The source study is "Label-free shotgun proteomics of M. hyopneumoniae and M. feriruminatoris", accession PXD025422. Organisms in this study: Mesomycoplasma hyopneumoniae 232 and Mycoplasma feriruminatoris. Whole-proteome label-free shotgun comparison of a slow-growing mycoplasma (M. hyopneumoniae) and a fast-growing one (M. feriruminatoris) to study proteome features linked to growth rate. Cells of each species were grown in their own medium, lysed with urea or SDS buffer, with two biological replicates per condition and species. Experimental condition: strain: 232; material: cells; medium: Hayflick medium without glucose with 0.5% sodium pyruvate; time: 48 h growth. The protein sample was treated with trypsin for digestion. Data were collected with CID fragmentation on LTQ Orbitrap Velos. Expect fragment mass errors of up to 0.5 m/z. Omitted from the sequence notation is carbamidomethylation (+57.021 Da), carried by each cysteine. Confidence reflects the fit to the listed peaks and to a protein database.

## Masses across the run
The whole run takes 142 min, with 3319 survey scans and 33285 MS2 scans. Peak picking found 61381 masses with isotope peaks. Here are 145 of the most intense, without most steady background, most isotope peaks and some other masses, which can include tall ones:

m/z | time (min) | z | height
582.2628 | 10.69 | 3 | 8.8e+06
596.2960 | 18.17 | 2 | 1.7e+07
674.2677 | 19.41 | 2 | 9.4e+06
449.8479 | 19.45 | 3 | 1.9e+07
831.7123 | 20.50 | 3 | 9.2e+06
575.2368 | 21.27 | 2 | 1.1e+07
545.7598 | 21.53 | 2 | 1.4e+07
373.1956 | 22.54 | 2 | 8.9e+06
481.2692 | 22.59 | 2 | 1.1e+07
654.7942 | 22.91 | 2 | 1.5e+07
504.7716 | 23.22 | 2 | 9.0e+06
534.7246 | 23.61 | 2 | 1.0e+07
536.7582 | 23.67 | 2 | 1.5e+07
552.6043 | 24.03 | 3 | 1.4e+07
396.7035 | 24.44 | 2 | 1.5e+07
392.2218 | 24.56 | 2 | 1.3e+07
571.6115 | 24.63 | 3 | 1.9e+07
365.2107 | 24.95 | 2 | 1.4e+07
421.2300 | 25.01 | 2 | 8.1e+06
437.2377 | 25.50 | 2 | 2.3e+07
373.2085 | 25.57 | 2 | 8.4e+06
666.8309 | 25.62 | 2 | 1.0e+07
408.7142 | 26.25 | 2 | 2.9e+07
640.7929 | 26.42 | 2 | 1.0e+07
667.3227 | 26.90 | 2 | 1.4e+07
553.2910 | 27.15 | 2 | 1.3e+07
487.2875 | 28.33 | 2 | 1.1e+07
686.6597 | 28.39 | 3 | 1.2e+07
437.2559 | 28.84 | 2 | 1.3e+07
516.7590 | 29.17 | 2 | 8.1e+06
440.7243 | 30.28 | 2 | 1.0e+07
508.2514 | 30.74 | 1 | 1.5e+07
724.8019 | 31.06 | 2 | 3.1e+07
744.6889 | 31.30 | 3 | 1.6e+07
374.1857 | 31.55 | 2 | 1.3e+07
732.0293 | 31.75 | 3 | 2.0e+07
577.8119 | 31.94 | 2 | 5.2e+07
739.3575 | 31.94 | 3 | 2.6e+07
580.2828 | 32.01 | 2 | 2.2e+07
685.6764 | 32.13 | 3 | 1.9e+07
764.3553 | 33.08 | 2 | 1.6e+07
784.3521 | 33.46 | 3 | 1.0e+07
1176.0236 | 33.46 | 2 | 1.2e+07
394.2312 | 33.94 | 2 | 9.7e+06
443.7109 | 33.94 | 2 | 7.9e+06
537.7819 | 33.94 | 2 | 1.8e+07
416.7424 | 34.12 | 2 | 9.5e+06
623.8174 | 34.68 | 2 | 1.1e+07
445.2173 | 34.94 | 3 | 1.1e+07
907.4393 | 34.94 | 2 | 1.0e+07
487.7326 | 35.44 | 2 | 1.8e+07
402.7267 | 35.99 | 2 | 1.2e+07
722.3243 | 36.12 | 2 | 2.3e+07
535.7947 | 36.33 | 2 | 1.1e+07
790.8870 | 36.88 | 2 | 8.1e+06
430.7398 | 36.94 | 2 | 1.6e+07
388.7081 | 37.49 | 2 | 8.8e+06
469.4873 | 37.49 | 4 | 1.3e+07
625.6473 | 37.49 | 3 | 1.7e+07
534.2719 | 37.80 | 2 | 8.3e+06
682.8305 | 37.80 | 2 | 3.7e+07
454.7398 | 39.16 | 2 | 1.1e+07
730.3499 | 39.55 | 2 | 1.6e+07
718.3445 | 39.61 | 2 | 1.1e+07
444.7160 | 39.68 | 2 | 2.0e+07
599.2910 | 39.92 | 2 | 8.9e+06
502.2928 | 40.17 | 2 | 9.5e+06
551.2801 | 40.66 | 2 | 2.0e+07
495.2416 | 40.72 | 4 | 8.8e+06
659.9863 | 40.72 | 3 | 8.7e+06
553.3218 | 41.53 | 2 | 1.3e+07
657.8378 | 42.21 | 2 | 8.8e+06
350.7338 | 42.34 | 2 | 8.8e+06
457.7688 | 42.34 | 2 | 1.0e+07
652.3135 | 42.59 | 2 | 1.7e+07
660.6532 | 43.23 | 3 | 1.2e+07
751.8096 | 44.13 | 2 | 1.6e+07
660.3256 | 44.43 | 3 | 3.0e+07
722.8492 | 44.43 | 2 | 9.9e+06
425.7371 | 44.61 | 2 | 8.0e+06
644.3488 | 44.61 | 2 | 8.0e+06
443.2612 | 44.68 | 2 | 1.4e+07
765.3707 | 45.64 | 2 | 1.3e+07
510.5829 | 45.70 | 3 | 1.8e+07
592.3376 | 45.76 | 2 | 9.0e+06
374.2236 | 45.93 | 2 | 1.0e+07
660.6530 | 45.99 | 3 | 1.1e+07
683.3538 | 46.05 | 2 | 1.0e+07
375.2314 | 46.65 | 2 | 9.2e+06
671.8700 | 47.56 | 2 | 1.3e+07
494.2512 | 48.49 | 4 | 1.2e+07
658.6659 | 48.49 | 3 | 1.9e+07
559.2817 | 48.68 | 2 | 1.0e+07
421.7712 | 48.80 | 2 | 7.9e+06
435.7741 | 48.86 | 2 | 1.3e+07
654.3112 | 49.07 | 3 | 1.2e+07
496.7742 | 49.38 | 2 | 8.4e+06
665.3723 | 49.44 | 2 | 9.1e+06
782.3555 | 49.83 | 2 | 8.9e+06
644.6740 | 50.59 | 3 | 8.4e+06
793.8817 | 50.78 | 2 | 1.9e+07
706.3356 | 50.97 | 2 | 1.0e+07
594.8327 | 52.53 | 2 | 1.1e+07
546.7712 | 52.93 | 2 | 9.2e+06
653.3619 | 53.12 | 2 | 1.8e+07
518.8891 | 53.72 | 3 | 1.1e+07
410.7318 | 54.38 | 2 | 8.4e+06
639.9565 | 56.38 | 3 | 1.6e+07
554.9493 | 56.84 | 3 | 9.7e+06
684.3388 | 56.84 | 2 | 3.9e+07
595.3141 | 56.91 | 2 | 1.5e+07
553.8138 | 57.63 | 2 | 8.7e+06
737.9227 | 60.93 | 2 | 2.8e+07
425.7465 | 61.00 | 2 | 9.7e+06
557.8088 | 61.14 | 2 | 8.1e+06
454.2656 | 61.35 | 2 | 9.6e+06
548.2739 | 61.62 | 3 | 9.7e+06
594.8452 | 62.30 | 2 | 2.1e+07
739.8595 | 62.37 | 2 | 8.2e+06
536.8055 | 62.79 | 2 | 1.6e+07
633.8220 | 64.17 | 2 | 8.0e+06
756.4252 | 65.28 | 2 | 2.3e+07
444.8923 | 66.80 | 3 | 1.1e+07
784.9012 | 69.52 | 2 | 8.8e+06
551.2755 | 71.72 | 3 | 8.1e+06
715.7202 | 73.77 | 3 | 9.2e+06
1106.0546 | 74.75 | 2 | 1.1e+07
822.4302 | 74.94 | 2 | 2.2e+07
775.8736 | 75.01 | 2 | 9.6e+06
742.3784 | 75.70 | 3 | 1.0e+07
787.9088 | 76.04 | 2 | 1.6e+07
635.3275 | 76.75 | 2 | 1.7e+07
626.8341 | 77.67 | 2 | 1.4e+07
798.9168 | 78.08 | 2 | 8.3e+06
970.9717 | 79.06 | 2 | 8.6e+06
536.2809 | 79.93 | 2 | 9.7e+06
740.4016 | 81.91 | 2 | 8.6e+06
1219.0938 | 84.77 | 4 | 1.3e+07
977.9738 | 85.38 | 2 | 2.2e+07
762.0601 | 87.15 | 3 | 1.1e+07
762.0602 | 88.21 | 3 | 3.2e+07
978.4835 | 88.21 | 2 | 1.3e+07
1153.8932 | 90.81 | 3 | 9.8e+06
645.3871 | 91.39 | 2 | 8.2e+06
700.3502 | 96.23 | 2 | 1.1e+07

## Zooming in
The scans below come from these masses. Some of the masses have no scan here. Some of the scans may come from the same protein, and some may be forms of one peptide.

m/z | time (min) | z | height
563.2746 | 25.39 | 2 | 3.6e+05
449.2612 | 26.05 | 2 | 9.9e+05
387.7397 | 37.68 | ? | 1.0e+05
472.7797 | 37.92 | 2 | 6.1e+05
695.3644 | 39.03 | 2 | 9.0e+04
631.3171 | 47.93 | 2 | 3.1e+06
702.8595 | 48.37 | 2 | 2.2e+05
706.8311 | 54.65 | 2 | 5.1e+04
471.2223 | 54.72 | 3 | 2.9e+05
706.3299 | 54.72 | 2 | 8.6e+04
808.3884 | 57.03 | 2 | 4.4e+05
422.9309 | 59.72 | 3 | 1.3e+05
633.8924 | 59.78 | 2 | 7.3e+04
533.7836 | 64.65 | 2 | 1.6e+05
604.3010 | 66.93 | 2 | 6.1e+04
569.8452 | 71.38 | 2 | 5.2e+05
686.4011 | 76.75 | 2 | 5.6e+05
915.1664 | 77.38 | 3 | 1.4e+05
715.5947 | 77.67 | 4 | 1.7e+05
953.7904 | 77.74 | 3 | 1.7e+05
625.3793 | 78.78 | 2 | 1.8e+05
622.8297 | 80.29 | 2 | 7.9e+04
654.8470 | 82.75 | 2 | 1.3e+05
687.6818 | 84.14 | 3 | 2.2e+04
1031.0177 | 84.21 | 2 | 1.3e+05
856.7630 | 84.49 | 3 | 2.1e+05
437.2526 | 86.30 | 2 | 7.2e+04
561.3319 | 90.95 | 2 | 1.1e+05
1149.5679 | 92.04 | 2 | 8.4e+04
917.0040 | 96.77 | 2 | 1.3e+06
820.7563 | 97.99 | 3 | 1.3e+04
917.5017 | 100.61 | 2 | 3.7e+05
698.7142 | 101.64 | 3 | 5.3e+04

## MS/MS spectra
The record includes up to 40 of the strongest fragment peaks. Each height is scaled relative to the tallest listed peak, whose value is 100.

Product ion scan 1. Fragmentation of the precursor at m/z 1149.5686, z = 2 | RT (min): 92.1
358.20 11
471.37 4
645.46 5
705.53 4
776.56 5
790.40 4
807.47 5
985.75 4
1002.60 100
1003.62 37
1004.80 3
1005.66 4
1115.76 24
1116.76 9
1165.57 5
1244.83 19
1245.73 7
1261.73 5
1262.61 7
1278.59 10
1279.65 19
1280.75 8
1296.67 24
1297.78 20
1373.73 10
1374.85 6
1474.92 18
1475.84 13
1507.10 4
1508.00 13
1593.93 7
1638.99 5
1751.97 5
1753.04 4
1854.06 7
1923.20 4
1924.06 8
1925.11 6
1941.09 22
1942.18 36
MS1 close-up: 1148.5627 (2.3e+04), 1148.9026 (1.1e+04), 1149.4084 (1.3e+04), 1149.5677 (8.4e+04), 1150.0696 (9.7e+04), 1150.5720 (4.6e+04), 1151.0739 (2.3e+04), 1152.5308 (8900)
Best candidate: FNLATNYTEEIPEASFIPNK (99%)
Fragment matches: y4 = 471.37, y6 = 705.53, y7 = 776.56, y9 = 1002.60, y10 = 1115.76, y11 = 1244.83, y12 = 1373.73, y13 = 1474.92, y15 = 1751.97, b11 = 1296.67, b14 = 1593.93, b17 = 1941.09, y9-NH3 = 985.75, b7-NH3 = 807.47, b10-H2O = 1165.57, b11-H2O = 1278.59, b11-NH3 = 1279.65, b17-H2O = 1923.20, y3 or b3-NH3 = 358.20, y9 13C = 1003.62, y10 13C = 1116.76, y11 13C = 1245.73, b11-NH3 13C = 1280.75, b11 13C = 1297.78, y12 13C = 1374.85, y13 13C = 1475.84, y15 13C = 1753.04

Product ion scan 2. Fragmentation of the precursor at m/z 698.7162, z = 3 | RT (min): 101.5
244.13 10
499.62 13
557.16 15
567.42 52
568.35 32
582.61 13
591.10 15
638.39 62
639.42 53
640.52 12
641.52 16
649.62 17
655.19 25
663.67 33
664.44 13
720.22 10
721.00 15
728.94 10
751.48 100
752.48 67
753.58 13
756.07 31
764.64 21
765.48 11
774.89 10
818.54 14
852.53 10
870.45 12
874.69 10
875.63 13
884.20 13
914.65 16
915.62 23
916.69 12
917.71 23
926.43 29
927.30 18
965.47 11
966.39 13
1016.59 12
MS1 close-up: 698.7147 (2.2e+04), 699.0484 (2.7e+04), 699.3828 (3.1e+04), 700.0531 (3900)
Best candidate: SLKPDNYFNTYLAPLLPK (90%)
Fragment matches: y2 = 244.13, y5 = 567.42, y6 = 638.39, y7 = 751.48, y8 = 914.65, b6 = 655.19, b7 = 818.54, b8 = 965.47, b10(2+) = 591.10, b12(2+) = 728.94, b13(2+) = 764.64, b16(2+) = 926.43

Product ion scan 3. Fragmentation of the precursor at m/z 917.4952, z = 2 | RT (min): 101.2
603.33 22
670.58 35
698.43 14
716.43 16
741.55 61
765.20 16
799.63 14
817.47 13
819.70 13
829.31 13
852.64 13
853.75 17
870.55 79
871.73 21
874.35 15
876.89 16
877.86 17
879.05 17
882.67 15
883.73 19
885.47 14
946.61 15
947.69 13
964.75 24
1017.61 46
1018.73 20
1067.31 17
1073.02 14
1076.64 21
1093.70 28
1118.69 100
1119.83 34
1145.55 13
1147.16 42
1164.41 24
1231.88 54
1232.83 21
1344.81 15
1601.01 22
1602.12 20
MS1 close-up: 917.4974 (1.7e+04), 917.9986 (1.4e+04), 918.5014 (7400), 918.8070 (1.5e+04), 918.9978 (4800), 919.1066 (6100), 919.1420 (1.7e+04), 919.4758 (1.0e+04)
Best candidate: N(+0.98)TSGEIITFEAPILLSK (95%)
Fragment matches: y6 = 670.58, y7 = 741.55, y8 = 870.55, y9 = 1017.61, y10 = 1118.69, y11 = 1231.88, y12 = 1344.81, b6 = 603.33, b7 = 716.43, b8 = 817.47, b9 = 964.75, b10 = 1093.70, b11 = 1164.41, b15 = 1601.01, y8-H2O = 852.64, b7-H2O = 698.43, b9-H2O = 946.61, b10-NH3 = 1076.64, y8 13C = 871.73, y9 13C = 1018.73, y10 13C = 1119.83, y11 13C = 1232.83, b15 13C = 1602.12

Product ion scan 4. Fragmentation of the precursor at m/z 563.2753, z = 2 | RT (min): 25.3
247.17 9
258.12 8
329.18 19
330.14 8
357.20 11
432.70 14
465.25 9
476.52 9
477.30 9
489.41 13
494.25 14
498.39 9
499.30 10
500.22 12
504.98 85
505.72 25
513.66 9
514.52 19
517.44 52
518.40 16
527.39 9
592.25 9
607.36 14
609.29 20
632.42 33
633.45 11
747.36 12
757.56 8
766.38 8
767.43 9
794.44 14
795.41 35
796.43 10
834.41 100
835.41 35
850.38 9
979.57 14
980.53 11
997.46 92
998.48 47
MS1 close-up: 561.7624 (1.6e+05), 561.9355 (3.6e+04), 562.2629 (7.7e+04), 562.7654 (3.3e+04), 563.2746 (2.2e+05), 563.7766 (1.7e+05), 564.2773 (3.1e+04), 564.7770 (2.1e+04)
Best candidate: KYSDDLQEK (99%)
Fragment matches: y4 = 517.44, y5 = 632.42, y6 = 747.36, y7 = 834.41, y8 = 997.46, b4 = 494.25, b5 = 609.29, b7 = 850.38, b8 = 979.57, b5-NH3 = 592.25, y4-H2O or y8(2+) = 499.30, y4 13C = 518.40, y5 13C = 633.45, y7 13C = 835.41, y8 13C = 998.48

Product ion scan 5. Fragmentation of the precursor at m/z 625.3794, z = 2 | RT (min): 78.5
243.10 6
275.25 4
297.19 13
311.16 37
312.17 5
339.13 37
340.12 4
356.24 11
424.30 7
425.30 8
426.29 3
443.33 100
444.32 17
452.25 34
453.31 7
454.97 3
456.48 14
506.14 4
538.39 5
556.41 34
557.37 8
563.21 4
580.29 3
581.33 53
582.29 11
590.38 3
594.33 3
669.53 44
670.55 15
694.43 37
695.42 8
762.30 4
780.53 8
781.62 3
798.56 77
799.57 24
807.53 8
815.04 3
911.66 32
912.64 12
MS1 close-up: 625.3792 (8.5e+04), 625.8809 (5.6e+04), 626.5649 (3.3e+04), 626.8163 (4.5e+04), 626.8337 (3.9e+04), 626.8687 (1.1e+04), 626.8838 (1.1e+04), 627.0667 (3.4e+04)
Best candidate: (-17.03)-QGAVLELIPAKK (99%)
Fragment matches: y2 = 275.25, y4 = 443.33, y5 = 556.41, y6 = 669.53, y7 = 798.56, y8 = 911.66, y8(2+) = 456.48, b4 = 339.13, b5 = 452.25, b6 = 581.33, b7 = 694.43, b8 = 807.53, y4-H2O = 425.30, y5-H2O = 538.39, y7-H2O = 780.53, a4 = 311.16, a5 = 424.30, y4 13C = 444.32, b5 13C = 453.31, y5 13C = 557.37, b6 13C = 582.29, y6 13C = 670.55, b7 13C = 695.42, y7-H2O 13C = 781.62, y7 13C = 799.57, y8 13C = 912.64

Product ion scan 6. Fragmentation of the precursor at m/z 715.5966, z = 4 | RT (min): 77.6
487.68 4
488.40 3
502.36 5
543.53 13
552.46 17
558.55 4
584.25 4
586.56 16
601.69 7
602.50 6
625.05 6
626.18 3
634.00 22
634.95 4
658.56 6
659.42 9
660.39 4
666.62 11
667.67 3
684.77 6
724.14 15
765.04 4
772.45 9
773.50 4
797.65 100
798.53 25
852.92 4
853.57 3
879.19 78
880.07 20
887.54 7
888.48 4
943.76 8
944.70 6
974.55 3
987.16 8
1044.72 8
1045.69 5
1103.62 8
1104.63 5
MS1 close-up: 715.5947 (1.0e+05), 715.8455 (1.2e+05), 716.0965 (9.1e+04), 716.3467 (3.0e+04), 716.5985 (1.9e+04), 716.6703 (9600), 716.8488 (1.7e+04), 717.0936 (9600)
Best candidate: FRPEEIDSEYFDESSLSVVKPEEK (99%)
Fragment matches: y4 = 502.36, y10(2+) = 558.55, y12(2+) = 666.62, y13(2+) = 724.14, y14(2+) = 797.65, y15(2+) = 879.19, y15(3+) = 586.56, y16(2+) = 943.76, y17(2+) = 987.16, y18(2+) = 1044.72, b5 = 659.42, b6 = 772.45, b7 = 887.54, b8 = 974.55, b9 = 1103.62, b9(2+) = 552.46, b10(2+) = 634.00, b12(2+) = 765.04, b9-H2O(2+) = 543.53, b5 13C = 660.39, b6 13C = 773.50, b7 13C = 888.48, b9 13C = 1104.63

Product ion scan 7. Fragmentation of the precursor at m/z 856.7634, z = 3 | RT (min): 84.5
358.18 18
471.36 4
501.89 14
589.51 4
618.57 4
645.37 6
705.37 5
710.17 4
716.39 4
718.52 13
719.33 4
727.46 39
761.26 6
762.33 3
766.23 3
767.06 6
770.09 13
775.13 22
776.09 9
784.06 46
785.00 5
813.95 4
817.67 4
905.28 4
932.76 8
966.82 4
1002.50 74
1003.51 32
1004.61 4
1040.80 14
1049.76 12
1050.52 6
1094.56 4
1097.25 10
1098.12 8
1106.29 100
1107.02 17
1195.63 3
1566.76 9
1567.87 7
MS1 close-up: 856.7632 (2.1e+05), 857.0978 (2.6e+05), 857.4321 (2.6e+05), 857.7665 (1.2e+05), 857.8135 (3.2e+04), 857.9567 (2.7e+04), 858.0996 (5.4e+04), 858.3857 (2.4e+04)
Relative to scan 1, the neutral mass is about 270.15 Da heavier. The peaks in common include scan 1's y4, y6 and y9. Shifted by that mass: scan 1's b11 to 1566.76 (b13 here).
Best candidate: NRFNLATNYTEEIPEASFIPNK (99%)
Fragment matches: y3 = 358.18, y4 = 471.36, y6 = 705.37, y9 = 1002.50, y9(2+) = 501.89, b5 = 645.37, b6 = 716.39, b9 = 1094.56, b10 = 1195.63, b12(2+) = 727.46, b13 = 1566.76, b13(2+) = 784.06, b16(2+) = 932.76, b18(2+) = 1049.76, b19(2+) = 1106.29, b12-H2O(2+) = 718.52, b13-H2O(2+) = 775.13, b19-H2O(2+) = 1097.25, b18-H2O(2+) or b18-NH3(2+) = 1040.80, y9 13C = 1003.51, b13 13C = 1567.87

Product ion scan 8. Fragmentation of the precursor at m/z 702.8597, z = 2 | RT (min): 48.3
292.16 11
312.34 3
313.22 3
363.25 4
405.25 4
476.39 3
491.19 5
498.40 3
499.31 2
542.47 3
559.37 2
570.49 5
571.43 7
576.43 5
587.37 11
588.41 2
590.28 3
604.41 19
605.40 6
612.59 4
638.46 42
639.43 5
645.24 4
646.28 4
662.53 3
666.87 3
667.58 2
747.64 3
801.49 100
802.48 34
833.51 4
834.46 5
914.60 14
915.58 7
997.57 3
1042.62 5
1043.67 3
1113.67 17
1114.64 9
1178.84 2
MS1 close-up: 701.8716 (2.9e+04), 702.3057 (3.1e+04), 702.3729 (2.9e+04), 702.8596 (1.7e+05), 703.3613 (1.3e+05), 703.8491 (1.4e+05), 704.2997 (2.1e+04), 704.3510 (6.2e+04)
Best candidate: YQAQIPNDNTIK (90%)
Fragment matches: y5 = 590.28, y7 = 801.49, y8 = 914.60, y9 = 1042.62, y10 = 1113.67, b2 = 292.16, b3 = 363.25, b4 = 491.19, b5 = 604.41, b5-NH3 = 587.37, a5 = 576.43, b5-NH3 13C = 588.41, b5 13C = 605.40, y7 13C = 802.48, y8 13C = 915.58, y9 13C = 1043.67, y10 13C = 1114.64

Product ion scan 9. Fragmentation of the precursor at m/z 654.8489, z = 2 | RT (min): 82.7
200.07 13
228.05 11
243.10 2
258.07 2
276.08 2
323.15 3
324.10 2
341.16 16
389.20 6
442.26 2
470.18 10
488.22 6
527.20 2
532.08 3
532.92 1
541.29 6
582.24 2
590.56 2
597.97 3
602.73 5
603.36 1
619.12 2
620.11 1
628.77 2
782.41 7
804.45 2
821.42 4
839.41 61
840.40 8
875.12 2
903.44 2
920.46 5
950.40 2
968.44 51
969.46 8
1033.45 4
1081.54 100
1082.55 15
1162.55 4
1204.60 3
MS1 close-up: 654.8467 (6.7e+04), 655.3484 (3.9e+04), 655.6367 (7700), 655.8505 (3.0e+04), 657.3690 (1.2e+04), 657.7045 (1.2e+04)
Best candidate: NILEGMYVIEK (99%)
Fragment matches: y2 = 276.08, y3 = 389.20, y4 = 488.22, y6 = 782.41, y7 = 839.41, y8 = 968.44, y9 = 1081.54, y9(2+) = 541.29, y10(2+) = 597.97, b2 = 228.05, b3 = 341.16, b4 = 470.18, b5 = 527.20, b8 = 920.46, b9 = 1033.45, b10 = 1162.55, y2-H2O = 258.07, y8-H2O = 950.40, b3-H2O = 323.15, a2 = 200.07, y7 13C = 840.40, y8 13C = 969.46, y9 13C = 1082.55

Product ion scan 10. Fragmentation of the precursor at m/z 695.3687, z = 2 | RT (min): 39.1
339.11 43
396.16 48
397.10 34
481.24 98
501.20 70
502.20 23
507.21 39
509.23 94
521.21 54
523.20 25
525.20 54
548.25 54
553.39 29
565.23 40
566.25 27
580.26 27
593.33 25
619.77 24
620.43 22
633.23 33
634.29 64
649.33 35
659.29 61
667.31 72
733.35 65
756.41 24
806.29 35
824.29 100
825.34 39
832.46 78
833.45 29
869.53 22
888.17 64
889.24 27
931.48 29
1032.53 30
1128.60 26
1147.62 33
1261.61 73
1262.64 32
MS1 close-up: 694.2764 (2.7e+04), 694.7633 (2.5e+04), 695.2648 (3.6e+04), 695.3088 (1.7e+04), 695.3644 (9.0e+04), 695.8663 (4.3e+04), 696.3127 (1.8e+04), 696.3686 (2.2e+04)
Best candidate: KNDTVVVLSGDDK (90%)
Fragment matches: y5 = 521.21, y6 = 634.29, y7 = 733.35, y8 = 832.46, y9 = 931.48, y10 = 1032.53, y11 = 1147.62, y12 = 1261.61, b7 = 756.41, b8 = 869.53, b11 = 1128.60, y8 13C = 833.45, y12 13C = 1262.64

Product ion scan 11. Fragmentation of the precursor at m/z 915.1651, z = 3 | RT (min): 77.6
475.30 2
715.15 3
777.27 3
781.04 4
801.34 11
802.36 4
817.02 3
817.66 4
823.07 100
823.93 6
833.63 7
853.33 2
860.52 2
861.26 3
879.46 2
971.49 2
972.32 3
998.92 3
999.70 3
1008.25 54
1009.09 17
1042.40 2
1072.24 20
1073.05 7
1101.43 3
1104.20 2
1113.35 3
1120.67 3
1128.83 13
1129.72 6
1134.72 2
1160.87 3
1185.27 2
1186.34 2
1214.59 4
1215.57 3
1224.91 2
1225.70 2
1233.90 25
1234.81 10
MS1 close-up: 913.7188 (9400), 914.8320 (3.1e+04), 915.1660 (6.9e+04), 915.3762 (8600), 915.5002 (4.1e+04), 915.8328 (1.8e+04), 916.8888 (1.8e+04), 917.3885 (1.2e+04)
Best candidate: YLPIIKPELDRYQAQIPNDNTIK as its M+1 isotope (90%)
Fragment matches: y4 = 475.30, y7 = 801.34, y13(2+) = 781.04, y17(2+) = 1008.25, y18(2+) = 1072.24, y19(2+) = 1128.83, y20(2+) = 1185.27, y21(2+) = 1233.90, y21(3+) = 823.07, b16(2+) = 971.49, b19(2+) = 1134.72, y7 13C = 802.36

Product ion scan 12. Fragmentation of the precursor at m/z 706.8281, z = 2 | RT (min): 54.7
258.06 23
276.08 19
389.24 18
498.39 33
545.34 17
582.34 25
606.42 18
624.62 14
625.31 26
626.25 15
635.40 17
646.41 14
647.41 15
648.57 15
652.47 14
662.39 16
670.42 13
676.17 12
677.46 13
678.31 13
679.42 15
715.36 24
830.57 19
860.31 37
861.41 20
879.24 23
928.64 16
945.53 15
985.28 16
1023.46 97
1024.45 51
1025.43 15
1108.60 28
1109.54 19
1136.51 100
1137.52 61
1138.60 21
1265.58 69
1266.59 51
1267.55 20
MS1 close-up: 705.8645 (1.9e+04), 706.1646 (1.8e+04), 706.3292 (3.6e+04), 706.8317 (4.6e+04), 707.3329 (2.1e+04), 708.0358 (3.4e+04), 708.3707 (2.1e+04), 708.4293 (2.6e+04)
Best candidate: YFRDDYYIEK as its M+1 isotope (99%)
Fragment matches: y2 = 276.08, y3 = 389.24, y5 = 715.36, y7 = 945.53, b4 = 582.34, b6 = 860.31, b7 = 1023.46, b8 = 1136.51, b9 = 1265.58, y2-H2O = 258.06, b6 13C = 861.41, b7 13C = 1024.45, b8 13C = 1137.52, b9 13C = 1266.59

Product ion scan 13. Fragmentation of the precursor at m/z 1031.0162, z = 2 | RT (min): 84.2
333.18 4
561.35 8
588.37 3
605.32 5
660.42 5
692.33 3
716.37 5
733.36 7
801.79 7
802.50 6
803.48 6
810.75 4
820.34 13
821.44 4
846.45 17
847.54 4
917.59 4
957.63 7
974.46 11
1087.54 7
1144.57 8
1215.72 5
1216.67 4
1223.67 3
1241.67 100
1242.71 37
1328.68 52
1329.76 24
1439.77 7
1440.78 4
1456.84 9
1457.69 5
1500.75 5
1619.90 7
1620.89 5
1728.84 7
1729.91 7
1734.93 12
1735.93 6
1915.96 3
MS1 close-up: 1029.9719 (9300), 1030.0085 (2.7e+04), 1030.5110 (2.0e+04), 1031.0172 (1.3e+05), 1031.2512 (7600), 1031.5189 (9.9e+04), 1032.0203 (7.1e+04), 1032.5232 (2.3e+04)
Best candidate: NLVDYQSPGLQGEVEVWK (99%)
Fragment matches: y2 = 333.18, y4 = 561.35, y5 = 660.42, y7 = 846.45, y10 = 1144.57, y11 = 1241.67, y12 = 1328.68, y13 = 1456.84, y14 = 1619.90, y15 = 1734.93, b5 = 605.32, b6 = 733.36, b7 = 820.34, b11 = 1215.72, b14 = 1500.75, b16 = 1728.84, y11-H2O = 1223.67, y13-NH3 = 1439.77, b5-NH3 = 588.37, b6-NH3 = 716.37, b7-H2O = 802.50, b7-NH3 = 803.48, y8 or b9 = 974.46, b7 13C = 821.44, y7 13C = 847.54, b11 13C = 1216.67, y11 13C = 1242.71, y12 13C = 1329.76, y13-NH3 13C = 1440.78, y13 13C = 1457.69, y14 13C = 1620.89, b16 13C = 1729.91, y15 13C = 1735.93

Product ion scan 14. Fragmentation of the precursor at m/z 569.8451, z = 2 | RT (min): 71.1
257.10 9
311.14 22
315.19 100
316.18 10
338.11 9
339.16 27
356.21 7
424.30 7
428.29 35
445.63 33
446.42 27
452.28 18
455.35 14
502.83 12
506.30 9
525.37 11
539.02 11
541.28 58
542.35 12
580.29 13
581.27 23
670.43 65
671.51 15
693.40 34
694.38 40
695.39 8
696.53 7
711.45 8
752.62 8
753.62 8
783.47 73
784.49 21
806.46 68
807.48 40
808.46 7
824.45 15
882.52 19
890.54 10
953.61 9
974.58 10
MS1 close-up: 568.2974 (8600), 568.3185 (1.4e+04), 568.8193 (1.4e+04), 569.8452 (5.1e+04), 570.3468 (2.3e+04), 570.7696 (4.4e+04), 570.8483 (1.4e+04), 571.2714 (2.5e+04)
Best candidate: QGAVLELIPAK (99%)
Fragment matches: y3 = 315.19, y4 = 428.29, y5 = 541.28, y6 = 670.43, y7 = 783.47, y8 = 882.52, y9 = 953.61, y10(2+) = 506.30, b3 = 257.10, b4 = 356.21, b7 = 711.45, b8 = 824.45, b4-H2O = 338.11, b4-NH3 = 339.16, b5-NH3 = 452.28, b6-H2O = 580.29, b6-NH3 = 581.27, b7-H2O = 693.40, b7-NH3 = 694.38, b8-H2O = 806.46, b10-H2O = 974.58, y5 13C = 542.35, y6 13C = 671.51, b7-NH3 13C = 695.39, y7 13C = 784.49, b8-H2O 13C = 807.48

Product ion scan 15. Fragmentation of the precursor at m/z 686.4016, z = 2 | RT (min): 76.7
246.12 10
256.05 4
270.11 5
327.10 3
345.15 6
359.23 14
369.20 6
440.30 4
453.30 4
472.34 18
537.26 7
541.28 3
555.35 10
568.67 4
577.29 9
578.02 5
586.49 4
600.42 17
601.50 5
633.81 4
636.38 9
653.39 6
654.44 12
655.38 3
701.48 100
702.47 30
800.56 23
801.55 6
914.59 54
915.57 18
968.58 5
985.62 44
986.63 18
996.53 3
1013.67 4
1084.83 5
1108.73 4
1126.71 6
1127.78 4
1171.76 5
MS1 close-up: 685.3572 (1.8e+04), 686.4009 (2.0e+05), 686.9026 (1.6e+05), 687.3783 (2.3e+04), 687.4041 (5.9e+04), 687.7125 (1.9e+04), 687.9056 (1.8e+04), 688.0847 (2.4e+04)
Best candidate: ISSVANVTQILAR (99%)
Fragment matches: y2 = 246.12, y3 = 359.23, y4 = 472.34, y5 = 600.42, y6 = 701.48, y7 = 800.56, y8 = 914.59, y9 = 985.62, y10 = 1084.83, y11 = 1171.76, y11(2+) = 586.49, b10 = 1013.67, b11 = 1126.71, y9-NH3 = 968.58, y11-H2O(2+) = 577.29, b3-H2O = 270.11, b4-H2O = 369.20, b5-H2O = 440.30, b6-NH3 = 555.35, b7-H2O = 653.39, b7-NH3 = 654.44, b10-NH3 = 996.53, b11-H2O = 1108.73, y5 13C = 601.50, b7-NH3 13C = 655.38, y6 13C = 702.47, y7 13C = 801.55, y8 13C = 915.57, y9 13C = 986.63, b11 13C = 1127.78

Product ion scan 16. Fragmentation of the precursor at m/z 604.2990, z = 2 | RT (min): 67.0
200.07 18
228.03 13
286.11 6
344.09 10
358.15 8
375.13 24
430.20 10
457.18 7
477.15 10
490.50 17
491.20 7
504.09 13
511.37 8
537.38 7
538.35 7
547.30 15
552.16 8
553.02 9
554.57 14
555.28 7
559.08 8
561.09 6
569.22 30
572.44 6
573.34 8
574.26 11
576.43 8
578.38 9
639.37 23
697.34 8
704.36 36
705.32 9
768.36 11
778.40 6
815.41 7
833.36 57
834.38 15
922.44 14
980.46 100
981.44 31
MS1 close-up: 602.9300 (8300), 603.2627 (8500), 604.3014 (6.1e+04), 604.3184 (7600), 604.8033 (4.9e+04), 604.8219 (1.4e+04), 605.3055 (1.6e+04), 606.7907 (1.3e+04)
Best candidate: NLFELNDNTK (99%)
Fragment matches: y4 = 477.15, y6 = 704.36, y7 = 833.36, y8 = 980.46, y8(2+) = 491.20, y9(2+) = 547.30, b2 = 228.03, b3 = 375.13, b4 = 504.09, y3-H2O = 344.09, y5-NH3 = 574.26, y7-H2O = 815.41, y9-H2O(2+) = 538.35, b3-NH3 = 358.15, a2 = 200.07, y6 13C = 705.32, y7 13C = 834.38, y8 13C = 981.44

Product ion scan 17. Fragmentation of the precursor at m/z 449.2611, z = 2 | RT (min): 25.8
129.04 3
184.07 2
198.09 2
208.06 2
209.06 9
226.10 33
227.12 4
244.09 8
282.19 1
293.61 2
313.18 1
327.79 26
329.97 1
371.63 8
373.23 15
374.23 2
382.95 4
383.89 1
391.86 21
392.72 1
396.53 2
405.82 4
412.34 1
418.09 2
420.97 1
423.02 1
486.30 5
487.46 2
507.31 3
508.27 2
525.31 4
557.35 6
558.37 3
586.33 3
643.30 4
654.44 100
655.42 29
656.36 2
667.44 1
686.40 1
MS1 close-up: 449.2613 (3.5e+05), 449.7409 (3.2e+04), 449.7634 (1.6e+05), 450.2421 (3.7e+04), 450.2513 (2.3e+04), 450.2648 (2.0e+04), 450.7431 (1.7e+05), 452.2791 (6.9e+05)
Best candidate: DKPAIPTR (95%)
Fragment matches: y3 = 373.23, y4 = 486.30, y5 = 557.35, y6 = 654.44, y6(2+) = 327.79, y7(2+) = 391.86, b2 = 244.09, b5 = 525.31, b2-H2O = 226.10, b5-H2O = 507.31, y3 13C = 374.23, y4 13C = 487.46, y5 13C = 558.37, y6 13C = 655.42

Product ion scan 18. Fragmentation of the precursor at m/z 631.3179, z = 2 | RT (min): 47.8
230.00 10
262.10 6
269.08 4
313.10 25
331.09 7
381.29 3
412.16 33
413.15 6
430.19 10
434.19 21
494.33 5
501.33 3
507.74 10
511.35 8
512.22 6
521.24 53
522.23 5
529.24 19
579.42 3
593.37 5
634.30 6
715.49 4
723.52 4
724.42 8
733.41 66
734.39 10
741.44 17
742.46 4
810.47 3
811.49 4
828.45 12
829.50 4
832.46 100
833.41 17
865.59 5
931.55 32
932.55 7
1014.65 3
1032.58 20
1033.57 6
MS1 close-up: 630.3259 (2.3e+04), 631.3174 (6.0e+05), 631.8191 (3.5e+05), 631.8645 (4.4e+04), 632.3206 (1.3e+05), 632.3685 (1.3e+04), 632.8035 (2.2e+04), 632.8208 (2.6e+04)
Compared with scan 10, this peptide measures about 128.10 Da lighter. Recurring here: scan 10's y5, y6, y7, y8, y9 and y10. Shifted by that mass: that scan's b8 to 741.44 (b7 here).
Best candidate: NDTVVVLSGDDK (99%)
Fragment matches: y2 = 262.10, y4 = 434.19, y5 = 521.24, y6 = 634.30, y7 = 733.41, y8 = 832.46, y9 = 931.55, y10 = 1032.58, b2 = 230.00, b3 = 331.09, b4 = 430.19, b5 = 529.24, b7 = 741.44, b8 = 828.45, y7-H2O = 715.49, y10-H2O = 1014.65, y10-H2O(2+) = 507.74, b3-H2O = 313.10, b4-H2O = 412.16, b5-H2O = 511.35, b7-H2O = 723.52, b7-NH3 = 724.42, b8-H2O = 810.47, b8-NH3 = 811.49, a5 = 501.33, y5 13C = 522.23, y7 13C = 734.39, b7 13C = 742.46, b8 13C = 829.50, y8 13C = 833.41, y9 13C = 932.55, y10 13C = 1033.57

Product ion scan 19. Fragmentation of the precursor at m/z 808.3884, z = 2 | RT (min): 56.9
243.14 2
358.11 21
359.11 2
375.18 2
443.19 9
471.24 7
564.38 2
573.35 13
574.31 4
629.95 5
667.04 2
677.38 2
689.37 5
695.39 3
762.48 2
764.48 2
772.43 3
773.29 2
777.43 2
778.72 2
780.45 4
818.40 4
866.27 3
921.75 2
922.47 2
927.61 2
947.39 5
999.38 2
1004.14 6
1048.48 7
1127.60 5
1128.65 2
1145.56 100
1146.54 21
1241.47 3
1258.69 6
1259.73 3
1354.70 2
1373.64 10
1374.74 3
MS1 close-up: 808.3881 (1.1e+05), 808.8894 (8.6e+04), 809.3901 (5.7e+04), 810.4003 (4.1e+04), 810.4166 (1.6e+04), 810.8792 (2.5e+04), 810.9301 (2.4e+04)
Best candidate: IEDLPTEEDAQIDK (99%)
Fragment matches: y3 = 375.18, y5 = 574.31, y6 = 689.37, y7 = 818.40, y8 = 947.39, y9 = 1048.48, y10 = 1145.56, y10(2+) = 573.35, y11 = 1258.69, y11(2+) = 629.95, y12 = 1373.64, b2 = 243.14, b3 = 358.11, b4 = 471.24, b8 = 927.61, b11 = 1241.47, b12 = 1354.70, y10-H2O = 1127.60, b7-H2O = 780.45, a4 = 443.19, b3 13C = 359.11, y10-H2O 13C = 1128.65, y10 13C = 1146.54, y11 13C = 1259.73, y12 13C = 1374.74

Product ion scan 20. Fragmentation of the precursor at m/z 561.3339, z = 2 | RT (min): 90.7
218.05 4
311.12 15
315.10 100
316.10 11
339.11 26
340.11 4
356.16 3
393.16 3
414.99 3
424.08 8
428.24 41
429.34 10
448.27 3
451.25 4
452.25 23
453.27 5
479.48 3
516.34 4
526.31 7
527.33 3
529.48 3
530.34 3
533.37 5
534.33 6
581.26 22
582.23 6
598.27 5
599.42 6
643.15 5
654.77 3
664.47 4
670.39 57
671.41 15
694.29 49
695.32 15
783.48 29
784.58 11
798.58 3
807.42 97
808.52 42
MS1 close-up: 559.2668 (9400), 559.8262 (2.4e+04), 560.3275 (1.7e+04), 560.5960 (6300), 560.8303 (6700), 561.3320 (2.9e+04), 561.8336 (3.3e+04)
Against scan 14, this peptide measures about 17.02 Da lighter. Shared peaks include that scan's y3, y4, y6 and y7. Shifted by that mass: scan 14's b4 to 339.11, b7 to 694.29, b8 to 807.42.
Best candidate: (-17.03)-QGAVLELIPAK (98%)
Fragment matches: y2 = 218.05, y3 = 315.10, y4 = 428.24, y6 = 670.39, y7 = 783.48, b4 = 339.11, b5 = 452.25, b6 = 581.26, b7 = 694.29, b8 = 807.42, a4 = 311.12, y4 13C = 429.34, b5 13C = 453.27, b6 13C = 582.23, y6 13C = 671.41, b7 13C = 695.32, y7 13C = 784.58, b8 13C = 808.52

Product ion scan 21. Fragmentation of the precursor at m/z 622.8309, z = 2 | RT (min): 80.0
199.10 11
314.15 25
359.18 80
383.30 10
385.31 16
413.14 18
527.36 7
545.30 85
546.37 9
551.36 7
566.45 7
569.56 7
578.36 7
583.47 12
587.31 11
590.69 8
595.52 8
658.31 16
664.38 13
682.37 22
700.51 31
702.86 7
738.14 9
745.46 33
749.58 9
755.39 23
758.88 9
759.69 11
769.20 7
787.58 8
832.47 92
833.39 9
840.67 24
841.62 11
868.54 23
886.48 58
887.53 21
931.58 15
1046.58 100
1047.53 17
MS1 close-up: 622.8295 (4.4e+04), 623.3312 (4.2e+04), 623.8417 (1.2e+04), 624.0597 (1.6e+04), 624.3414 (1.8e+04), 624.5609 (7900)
Best candidate: VVDVSSLWPDK (99%)
Fragment matches: y3 = 359.18, y4 = 545.30, y5 = 658.31, y6 = 745.46, y7 = 832.47, y8 = 931.58, y9 = 1046.58, b2 = 199.10, b3 = 314.15, b4 = 413.14, b6 = 587.31, b7 = 700.51, b8 = 886.48, y4-H2O = 527.36, b7-H2O = 682.37, b8-H2O = 868.54, a4 = 385.31, y4 13C = 546.37, y7 13C = 833.39, b8 13C = 887.53, y9 13C = 1047.53

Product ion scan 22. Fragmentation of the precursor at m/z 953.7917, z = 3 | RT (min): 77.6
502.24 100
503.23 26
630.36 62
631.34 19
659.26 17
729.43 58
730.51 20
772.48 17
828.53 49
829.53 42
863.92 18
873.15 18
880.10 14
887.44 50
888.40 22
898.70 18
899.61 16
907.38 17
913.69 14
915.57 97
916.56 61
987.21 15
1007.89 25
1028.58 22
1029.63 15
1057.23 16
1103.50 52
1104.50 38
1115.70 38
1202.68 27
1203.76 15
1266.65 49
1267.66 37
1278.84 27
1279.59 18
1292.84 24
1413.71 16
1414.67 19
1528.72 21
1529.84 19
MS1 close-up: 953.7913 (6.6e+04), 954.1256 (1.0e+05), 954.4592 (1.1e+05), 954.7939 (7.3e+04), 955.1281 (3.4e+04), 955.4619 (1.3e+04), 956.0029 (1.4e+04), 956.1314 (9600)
Same neutral mass as scan 6, at another charge and at about the same time. Shared peaks include that scan's b5, b6, b7, b9, y4 and y17(2+).
Best candidate: FRPEEIDSEYFDESSLSVVKPEEK (99%)
Fragment matches: y4 = 502.24, y5 = 630.36, y6 = 729.43, y7 = 828.53, y8 = 915.57, y9 = 1028.58, y11 = 1202.68, y17(2+) = 987.21, y22(2+) = 1278.84, b5 = 659.26, b6 = 772.48, b7 = 887.44, b9 = 1103.50, b10 = 1266.65, b11 = 1413.71, b12 = 1528.72, b14(2+) = 873.15, b22(2+) = 1292.84, b14-H2O(2+) = 863.92, b15-H2O(2+) = 907.38, b18-H2O(2+) = 1057.23, y10 or b19(2+) = 1115.70, y4 13C = 503.23, y6 13C = 730.51, b7 13C = 888.40, y9 13C = 1029.63, b9 13C = 1104.50, y11 13C = 1203.76, b10 13C = 1267.66, b12 13C = 1529.84

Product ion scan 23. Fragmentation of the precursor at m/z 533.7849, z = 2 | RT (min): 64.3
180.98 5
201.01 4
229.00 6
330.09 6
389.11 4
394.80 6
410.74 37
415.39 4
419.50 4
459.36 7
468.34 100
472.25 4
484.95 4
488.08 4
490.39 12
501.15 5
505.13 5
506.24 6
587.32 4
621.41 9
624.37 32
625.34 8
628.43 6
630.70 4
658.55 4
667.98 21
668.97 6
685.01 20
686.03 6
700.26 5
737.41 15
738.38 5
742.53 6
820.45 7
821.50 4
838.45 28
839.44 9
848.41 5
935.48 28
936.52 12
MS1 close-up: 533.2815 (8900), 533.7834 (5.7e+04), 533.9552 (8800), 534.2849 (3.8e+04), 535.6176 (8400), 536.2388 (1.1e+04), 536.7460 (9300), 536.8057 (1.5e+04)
Best candidate: MPTLTNYVK (90%)
Fragment matches: y5 = 624.37, y6 = 737.41, y7 = 838.45, y8 = 935.48, y8(2+) = 468.34, b2 = 229.00, b3 = 330.09, y4-NH3 = 506.24, y7-H2O = 820.45, y7-H2O(2+) = 410.74, a2 = 201.01, y5 13C = 625.34, y6 13C = 738.38, y7 13C = 839.44, y8 13C = 936.52

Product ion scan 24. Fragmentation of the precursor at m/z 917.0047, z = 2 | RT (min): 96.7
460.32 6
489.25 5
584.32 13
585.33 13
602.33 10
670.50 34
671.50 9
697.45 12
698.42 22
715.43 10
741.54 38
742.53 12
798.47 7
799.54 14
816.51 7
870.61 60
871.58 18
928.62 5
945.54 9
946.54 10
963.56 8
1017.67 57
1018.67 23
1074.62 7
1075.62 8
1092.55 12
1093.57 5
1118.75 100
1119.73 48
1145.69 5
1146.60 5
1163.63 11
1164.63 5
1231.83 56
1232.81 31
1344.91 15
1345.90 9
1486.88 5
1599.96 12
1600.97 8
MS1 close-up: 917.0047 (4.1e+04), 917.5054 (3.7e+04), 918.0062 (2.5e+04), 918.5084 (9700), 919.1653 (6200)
Relative to scan 3, the neutral mass is about 0.98 Da lighter. Recurring here: that scan's y6, y7, y8, y9, y10, y11 and y12.
Best candidate: NTSGEIITFEAPILLSK (99%)
Fragment matches: y4 = 460.32, y6 = 670.50, y7 = 741.54, y8 = 870.61, y9 = 1017.67, y10 = 1118.75, y11 = 1231.83, y12 = 1344.91, b5 = 489.25, b6 = 602.33, b7 = 715.43, b8 = 816.51, b9 = 963.56, b10 = 1092.55, b11 = 1163.63, b14 = 1486.88, b15 = 1599.96, b6-H2O = 584.32, b7-H2O = 697.45, b7-NH3 = 698.42, b8-H2O = 798.47, b8-NH3 = 799.54, b9-H2O = 945.54, b9-NH3 = 946.54, b10-H2O = 1074.62, b10-NH3 = 1075.62, b11-H2O = 1145.69, b11-NH3 = 1146.60, y6 13C = 671.50, y7 13C = 742.53, y8 13C = 871.58, y9 13C = 1018.67, b10 13C = 1093.57, y10 13C = 1119.73, b11 13C = 1164.63, y11 13C = 1232.81, y12 13C = 1345.90

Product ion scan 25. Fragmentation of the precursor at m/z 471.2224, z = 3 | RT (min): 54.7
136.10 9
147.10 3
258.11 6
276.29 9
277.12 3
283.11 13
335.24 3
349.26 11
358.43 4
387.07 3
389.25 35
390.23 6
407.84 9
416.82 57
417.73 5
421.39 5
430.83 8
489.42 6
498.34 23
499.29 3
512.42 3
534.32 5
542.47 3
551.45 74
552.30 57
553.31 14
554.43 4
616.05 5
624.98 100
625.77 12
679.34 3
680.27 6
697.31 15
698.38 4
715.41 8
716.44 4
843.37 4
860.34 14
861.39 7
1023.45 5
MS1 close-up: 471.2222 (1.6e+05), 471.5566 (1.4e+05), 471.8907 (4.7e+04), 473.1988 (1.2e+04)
Best candidate: YFRDDYYIEK (99%)
Fragment matches: y1 = 147.10, y2 = 276.29, y3 = 389.25, y4 = 552.30, y5 = 715.41, y5(2+) = 358.43, y8(2+) = 551.45, y9(2+) = 624.98, y9(3+) = 416.82, b5 = 697.31, b6 = 860.34, b6(2+) = 430.83, b7 = 1023.45, b7(2+) = 512.42, y2-H2O = 258.11, y4-H2O = 534.32, y8-H2O(2+) = 542.47, b5-H2O = 679.34, b5-NH3 = 680.27, b6-NH3 = 843.37, a2 = 283.11, b5(2+) or y5-H2O(2+) = 349.26, immonium Y = 136.10, y3 13C = 390.23, y4 13C = 553.31, y5 13C = 716.44, b6 13C = 861.39

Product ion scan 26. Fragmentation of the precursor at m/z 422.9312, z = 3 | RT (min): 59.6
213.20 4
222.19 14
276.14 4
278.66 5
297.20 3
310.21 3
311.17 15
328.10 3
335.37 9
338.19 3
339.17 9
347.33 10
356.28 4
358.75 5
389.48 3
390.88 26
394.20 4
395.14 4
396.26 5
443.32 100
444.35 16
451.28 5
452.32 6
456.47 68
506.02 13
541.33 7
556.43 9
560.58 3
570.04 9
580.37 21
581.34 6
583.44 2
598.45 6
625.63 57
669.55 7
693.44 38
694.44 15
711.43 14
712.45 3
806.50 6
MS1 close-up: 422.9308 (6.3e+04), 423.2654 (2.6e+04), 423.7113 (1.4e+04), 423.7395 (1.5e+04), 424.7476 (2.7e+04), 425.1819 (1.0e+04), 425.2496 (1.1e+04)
Compared with scan 5, the neutral mass is about 17.03 Da heavier. The peaks in common include that scan's y4, y5, y6 and y8(2+). Shifted by that mass: that scan's b4 to 356.28, b6 to 598.45, b7 to 711.43.
Best candidate: QGAVLELIPAKK (99%)
Fragment matches: y4 = 443.32, y4(2+) = 222.19, y5 = 556.43, y6 = 669.55, y6(2+) = 335.37, y8(2+) = 456.47, y9(2+) = 506.02, y10(2+) = 541.33, y11(2+) = 570.04, b4 = 356.28, b6 = 598.45, b7 = 711.43, y7-H2O(2+) = 390.88, b4-H2O = 338.19, b4-NH3 = 339.17, b5-H2O = 451.28, b6-H2O = 580.37, b7-H2O = 693.44, b7-H2O(2+) = 347.33, b8-H2O = 806.50, y4 13C = 444.35, b7-H2O 13C = 694.44, b7 13C = 712.45

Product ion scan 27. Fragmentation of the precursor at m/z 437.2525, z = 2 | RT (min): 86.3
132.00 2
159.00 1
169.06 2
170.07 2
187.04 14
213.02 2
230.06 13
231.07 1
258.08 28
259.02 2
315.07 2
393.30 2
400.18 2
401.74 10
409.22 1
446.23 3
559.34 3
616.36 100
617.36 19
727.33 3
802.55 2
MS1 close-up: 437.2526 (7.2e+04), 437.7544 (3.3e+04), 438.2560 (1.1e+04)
Best candidate: AWGIWLK (99%)
Fragment matches: y3 = 446.23, y4 = 559.34, y5 = 616.36, y6(2+) = 401.74, b2 = 258.08, b3 = 315.07, b6 = 727.33, a2 = 230.06, y5 13C = 617.36

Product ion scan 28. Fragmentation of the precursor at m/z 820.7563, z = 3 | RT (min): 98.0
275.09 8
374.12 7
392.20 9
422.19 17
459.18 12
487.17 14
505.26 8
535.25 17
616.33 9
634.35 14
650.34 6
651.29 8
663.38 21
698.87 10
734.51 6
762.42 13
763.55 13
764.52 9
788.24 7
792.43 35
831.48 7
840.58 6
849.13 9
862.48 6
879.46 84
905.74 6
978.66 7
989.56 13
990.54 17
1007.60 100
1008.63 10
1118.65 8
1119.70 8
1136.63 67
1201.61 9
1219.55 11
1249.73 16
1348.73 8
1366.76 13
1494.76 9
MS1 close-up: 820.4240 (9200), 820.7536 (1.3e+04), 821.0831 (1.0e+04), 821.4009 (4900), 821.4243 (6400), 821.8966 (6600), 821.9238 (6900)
Best candidate: GNPILEENSEIISNSVLGFNGQK as its M+1 isotope (60%)
Fragment matches: y2 = 275.09, y6 = 650.34, y8 = 862.48, y22(2+) = 1201.61, b13(2+) = 698.87, b16(2+) = 849.13, b17(2+) = 905.74, b19(2+) = 1007.60

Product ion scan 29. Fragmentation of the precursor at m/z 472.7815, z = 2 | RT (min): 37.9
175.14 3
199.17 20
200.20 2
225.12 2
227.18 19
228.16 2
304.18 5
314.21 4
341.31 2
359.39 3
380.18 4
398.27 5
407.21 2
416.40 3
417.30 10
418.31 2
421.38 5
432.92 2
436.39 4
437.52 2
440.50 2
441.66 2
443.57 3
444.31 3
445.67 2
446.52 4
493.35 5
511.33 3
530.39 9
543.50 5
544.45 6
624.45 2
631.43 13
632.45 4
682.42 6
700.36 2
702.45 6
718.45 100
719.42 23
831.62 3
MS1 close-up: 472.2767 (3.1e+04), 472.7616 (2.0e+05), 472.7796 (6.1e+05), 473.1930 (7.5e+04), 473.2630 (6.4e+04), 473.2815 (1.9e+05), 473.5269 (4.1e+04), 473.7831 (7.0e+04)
Best candidate: IISSANIAR (90%)
Fragment matches: y1 = 175.14, y3 = 359.39, y5 = 544.45, y6 = 631.43, y7 = 718.45, y8 = 831.62, y8(2+) = 416.40, b2 = 227.18, b3 = 314.21, y3-H2O = 341.31, y7-H2O = 700.36, b7-NH3 = 682.42, a2 = 199.17, a5 = 444.31, y6 13C = 632.45, y7 13C = 719.42

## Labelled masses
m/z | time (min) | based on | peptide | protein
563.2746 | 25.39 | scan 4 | KYSDDLQEK | mhp535
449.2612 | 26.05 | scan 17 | DKPAIPTR | rplX
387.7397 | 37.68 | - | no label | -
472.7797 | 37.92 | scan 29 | IISSANIAR | mhp535
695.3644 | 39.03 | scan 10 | KNDTVVVLSGDDK | rplX
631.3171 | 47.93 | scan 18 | NDTVVVLSGDDK | rplX
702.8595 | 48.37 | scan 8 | YQAQIPNDNTIK | mhp535
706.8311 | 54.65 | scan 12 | YFRDDYYIEK as its M+1 isotope | mhp535
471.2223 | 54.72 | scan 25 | YFRDDYYIEK | mhp535
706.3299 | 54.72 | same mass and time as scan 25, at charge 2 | YFRDDYYIEK | mhp535
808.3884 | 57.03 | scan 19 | IEDLPTEEDAQIDK | mhp535
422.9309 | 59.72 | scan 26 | QGAVLELIPAKK | rplX
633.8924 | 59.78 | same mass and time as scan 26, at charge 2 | QGAVLELIPAKK | rplX
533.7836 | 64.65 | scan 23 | MPTLTNYVK | mhp535
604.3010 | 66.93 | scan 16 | NLFELNDNTK | a variant or close relative of mhp535
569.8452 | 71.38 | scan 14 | QGAVLELIPAK | rplX
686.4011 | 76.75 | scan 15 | ISSVANVTQILAR | mhp535
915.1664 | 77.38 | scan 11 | YLPIIKPELDRYQAQIPNDNTIK as its M+1 isotope | mhp535
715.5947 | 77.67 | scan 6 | FRPEEIDSEYFDESSLSVVKPEEK | mhp535
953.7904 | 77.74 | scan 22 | FRPEEIDSEYFDESSLSVVKPEEK | mhp535
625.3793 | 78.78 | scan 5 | (-17.03)-QGAVLELIPAKK | rplX
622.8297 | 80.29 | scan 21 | VVDVSSLWPDK | mhp535
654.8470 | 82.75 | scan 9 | NILEGMYVIEK | mhp535
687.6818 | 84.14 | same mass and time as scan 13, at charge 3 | NLVDYQSPGLQGEVEVWK | mhp535
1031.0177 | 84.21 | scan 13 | NLVDYQSPGLQGEVEVWK | mhp535
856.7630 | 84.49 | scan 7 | NRFNLATNYTEEIPEASFIPNK | mhp535
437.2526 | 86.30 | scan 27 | AWGIWLK | mhp535
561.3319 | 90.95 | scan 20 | (-17.03)-QGAVLELIPAK | rplX
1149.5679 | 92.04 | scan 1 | FNLATNYTEEIPEASFIPNK | mhp535
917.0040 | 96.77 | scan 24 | NTSGEIITFEAPILLSK | rplX
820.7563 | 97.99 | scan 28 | GNPILEENSEIISNSVLGFNGQK as its M+1 isotope (uncertain) | mhp535, if the peptide is right
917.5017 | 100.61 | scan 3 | N(+0.98)TSGEIITFEAPILLSK | rplX
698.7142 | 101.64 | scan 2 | SLKPDNYFNTYLAPLLPK | mhp535

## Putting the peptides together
- Scans 1, 2, 4, 6, 7, 8, 9, 11, 12, 13, 15, 16, 19, 21, 22, 23, 25, 27 and 29: 17 peptides of Uncharacterized protein (mhp535, Q600C1, Mesomycoplasma hyopneumoniae) or of its close relatives. Scan 28 may belong here too.
- Scans 3, 5, 10, 14, 17, 18, 20, 24 and 26: 6 peptides of Large ribosomal subunit protein uL24 (rplX, Q601K3, Mesomycoplasma hyopneumoniae). These scans cover residues 6-18, 21-32, 52-68 and 79-86 of its 107 residues.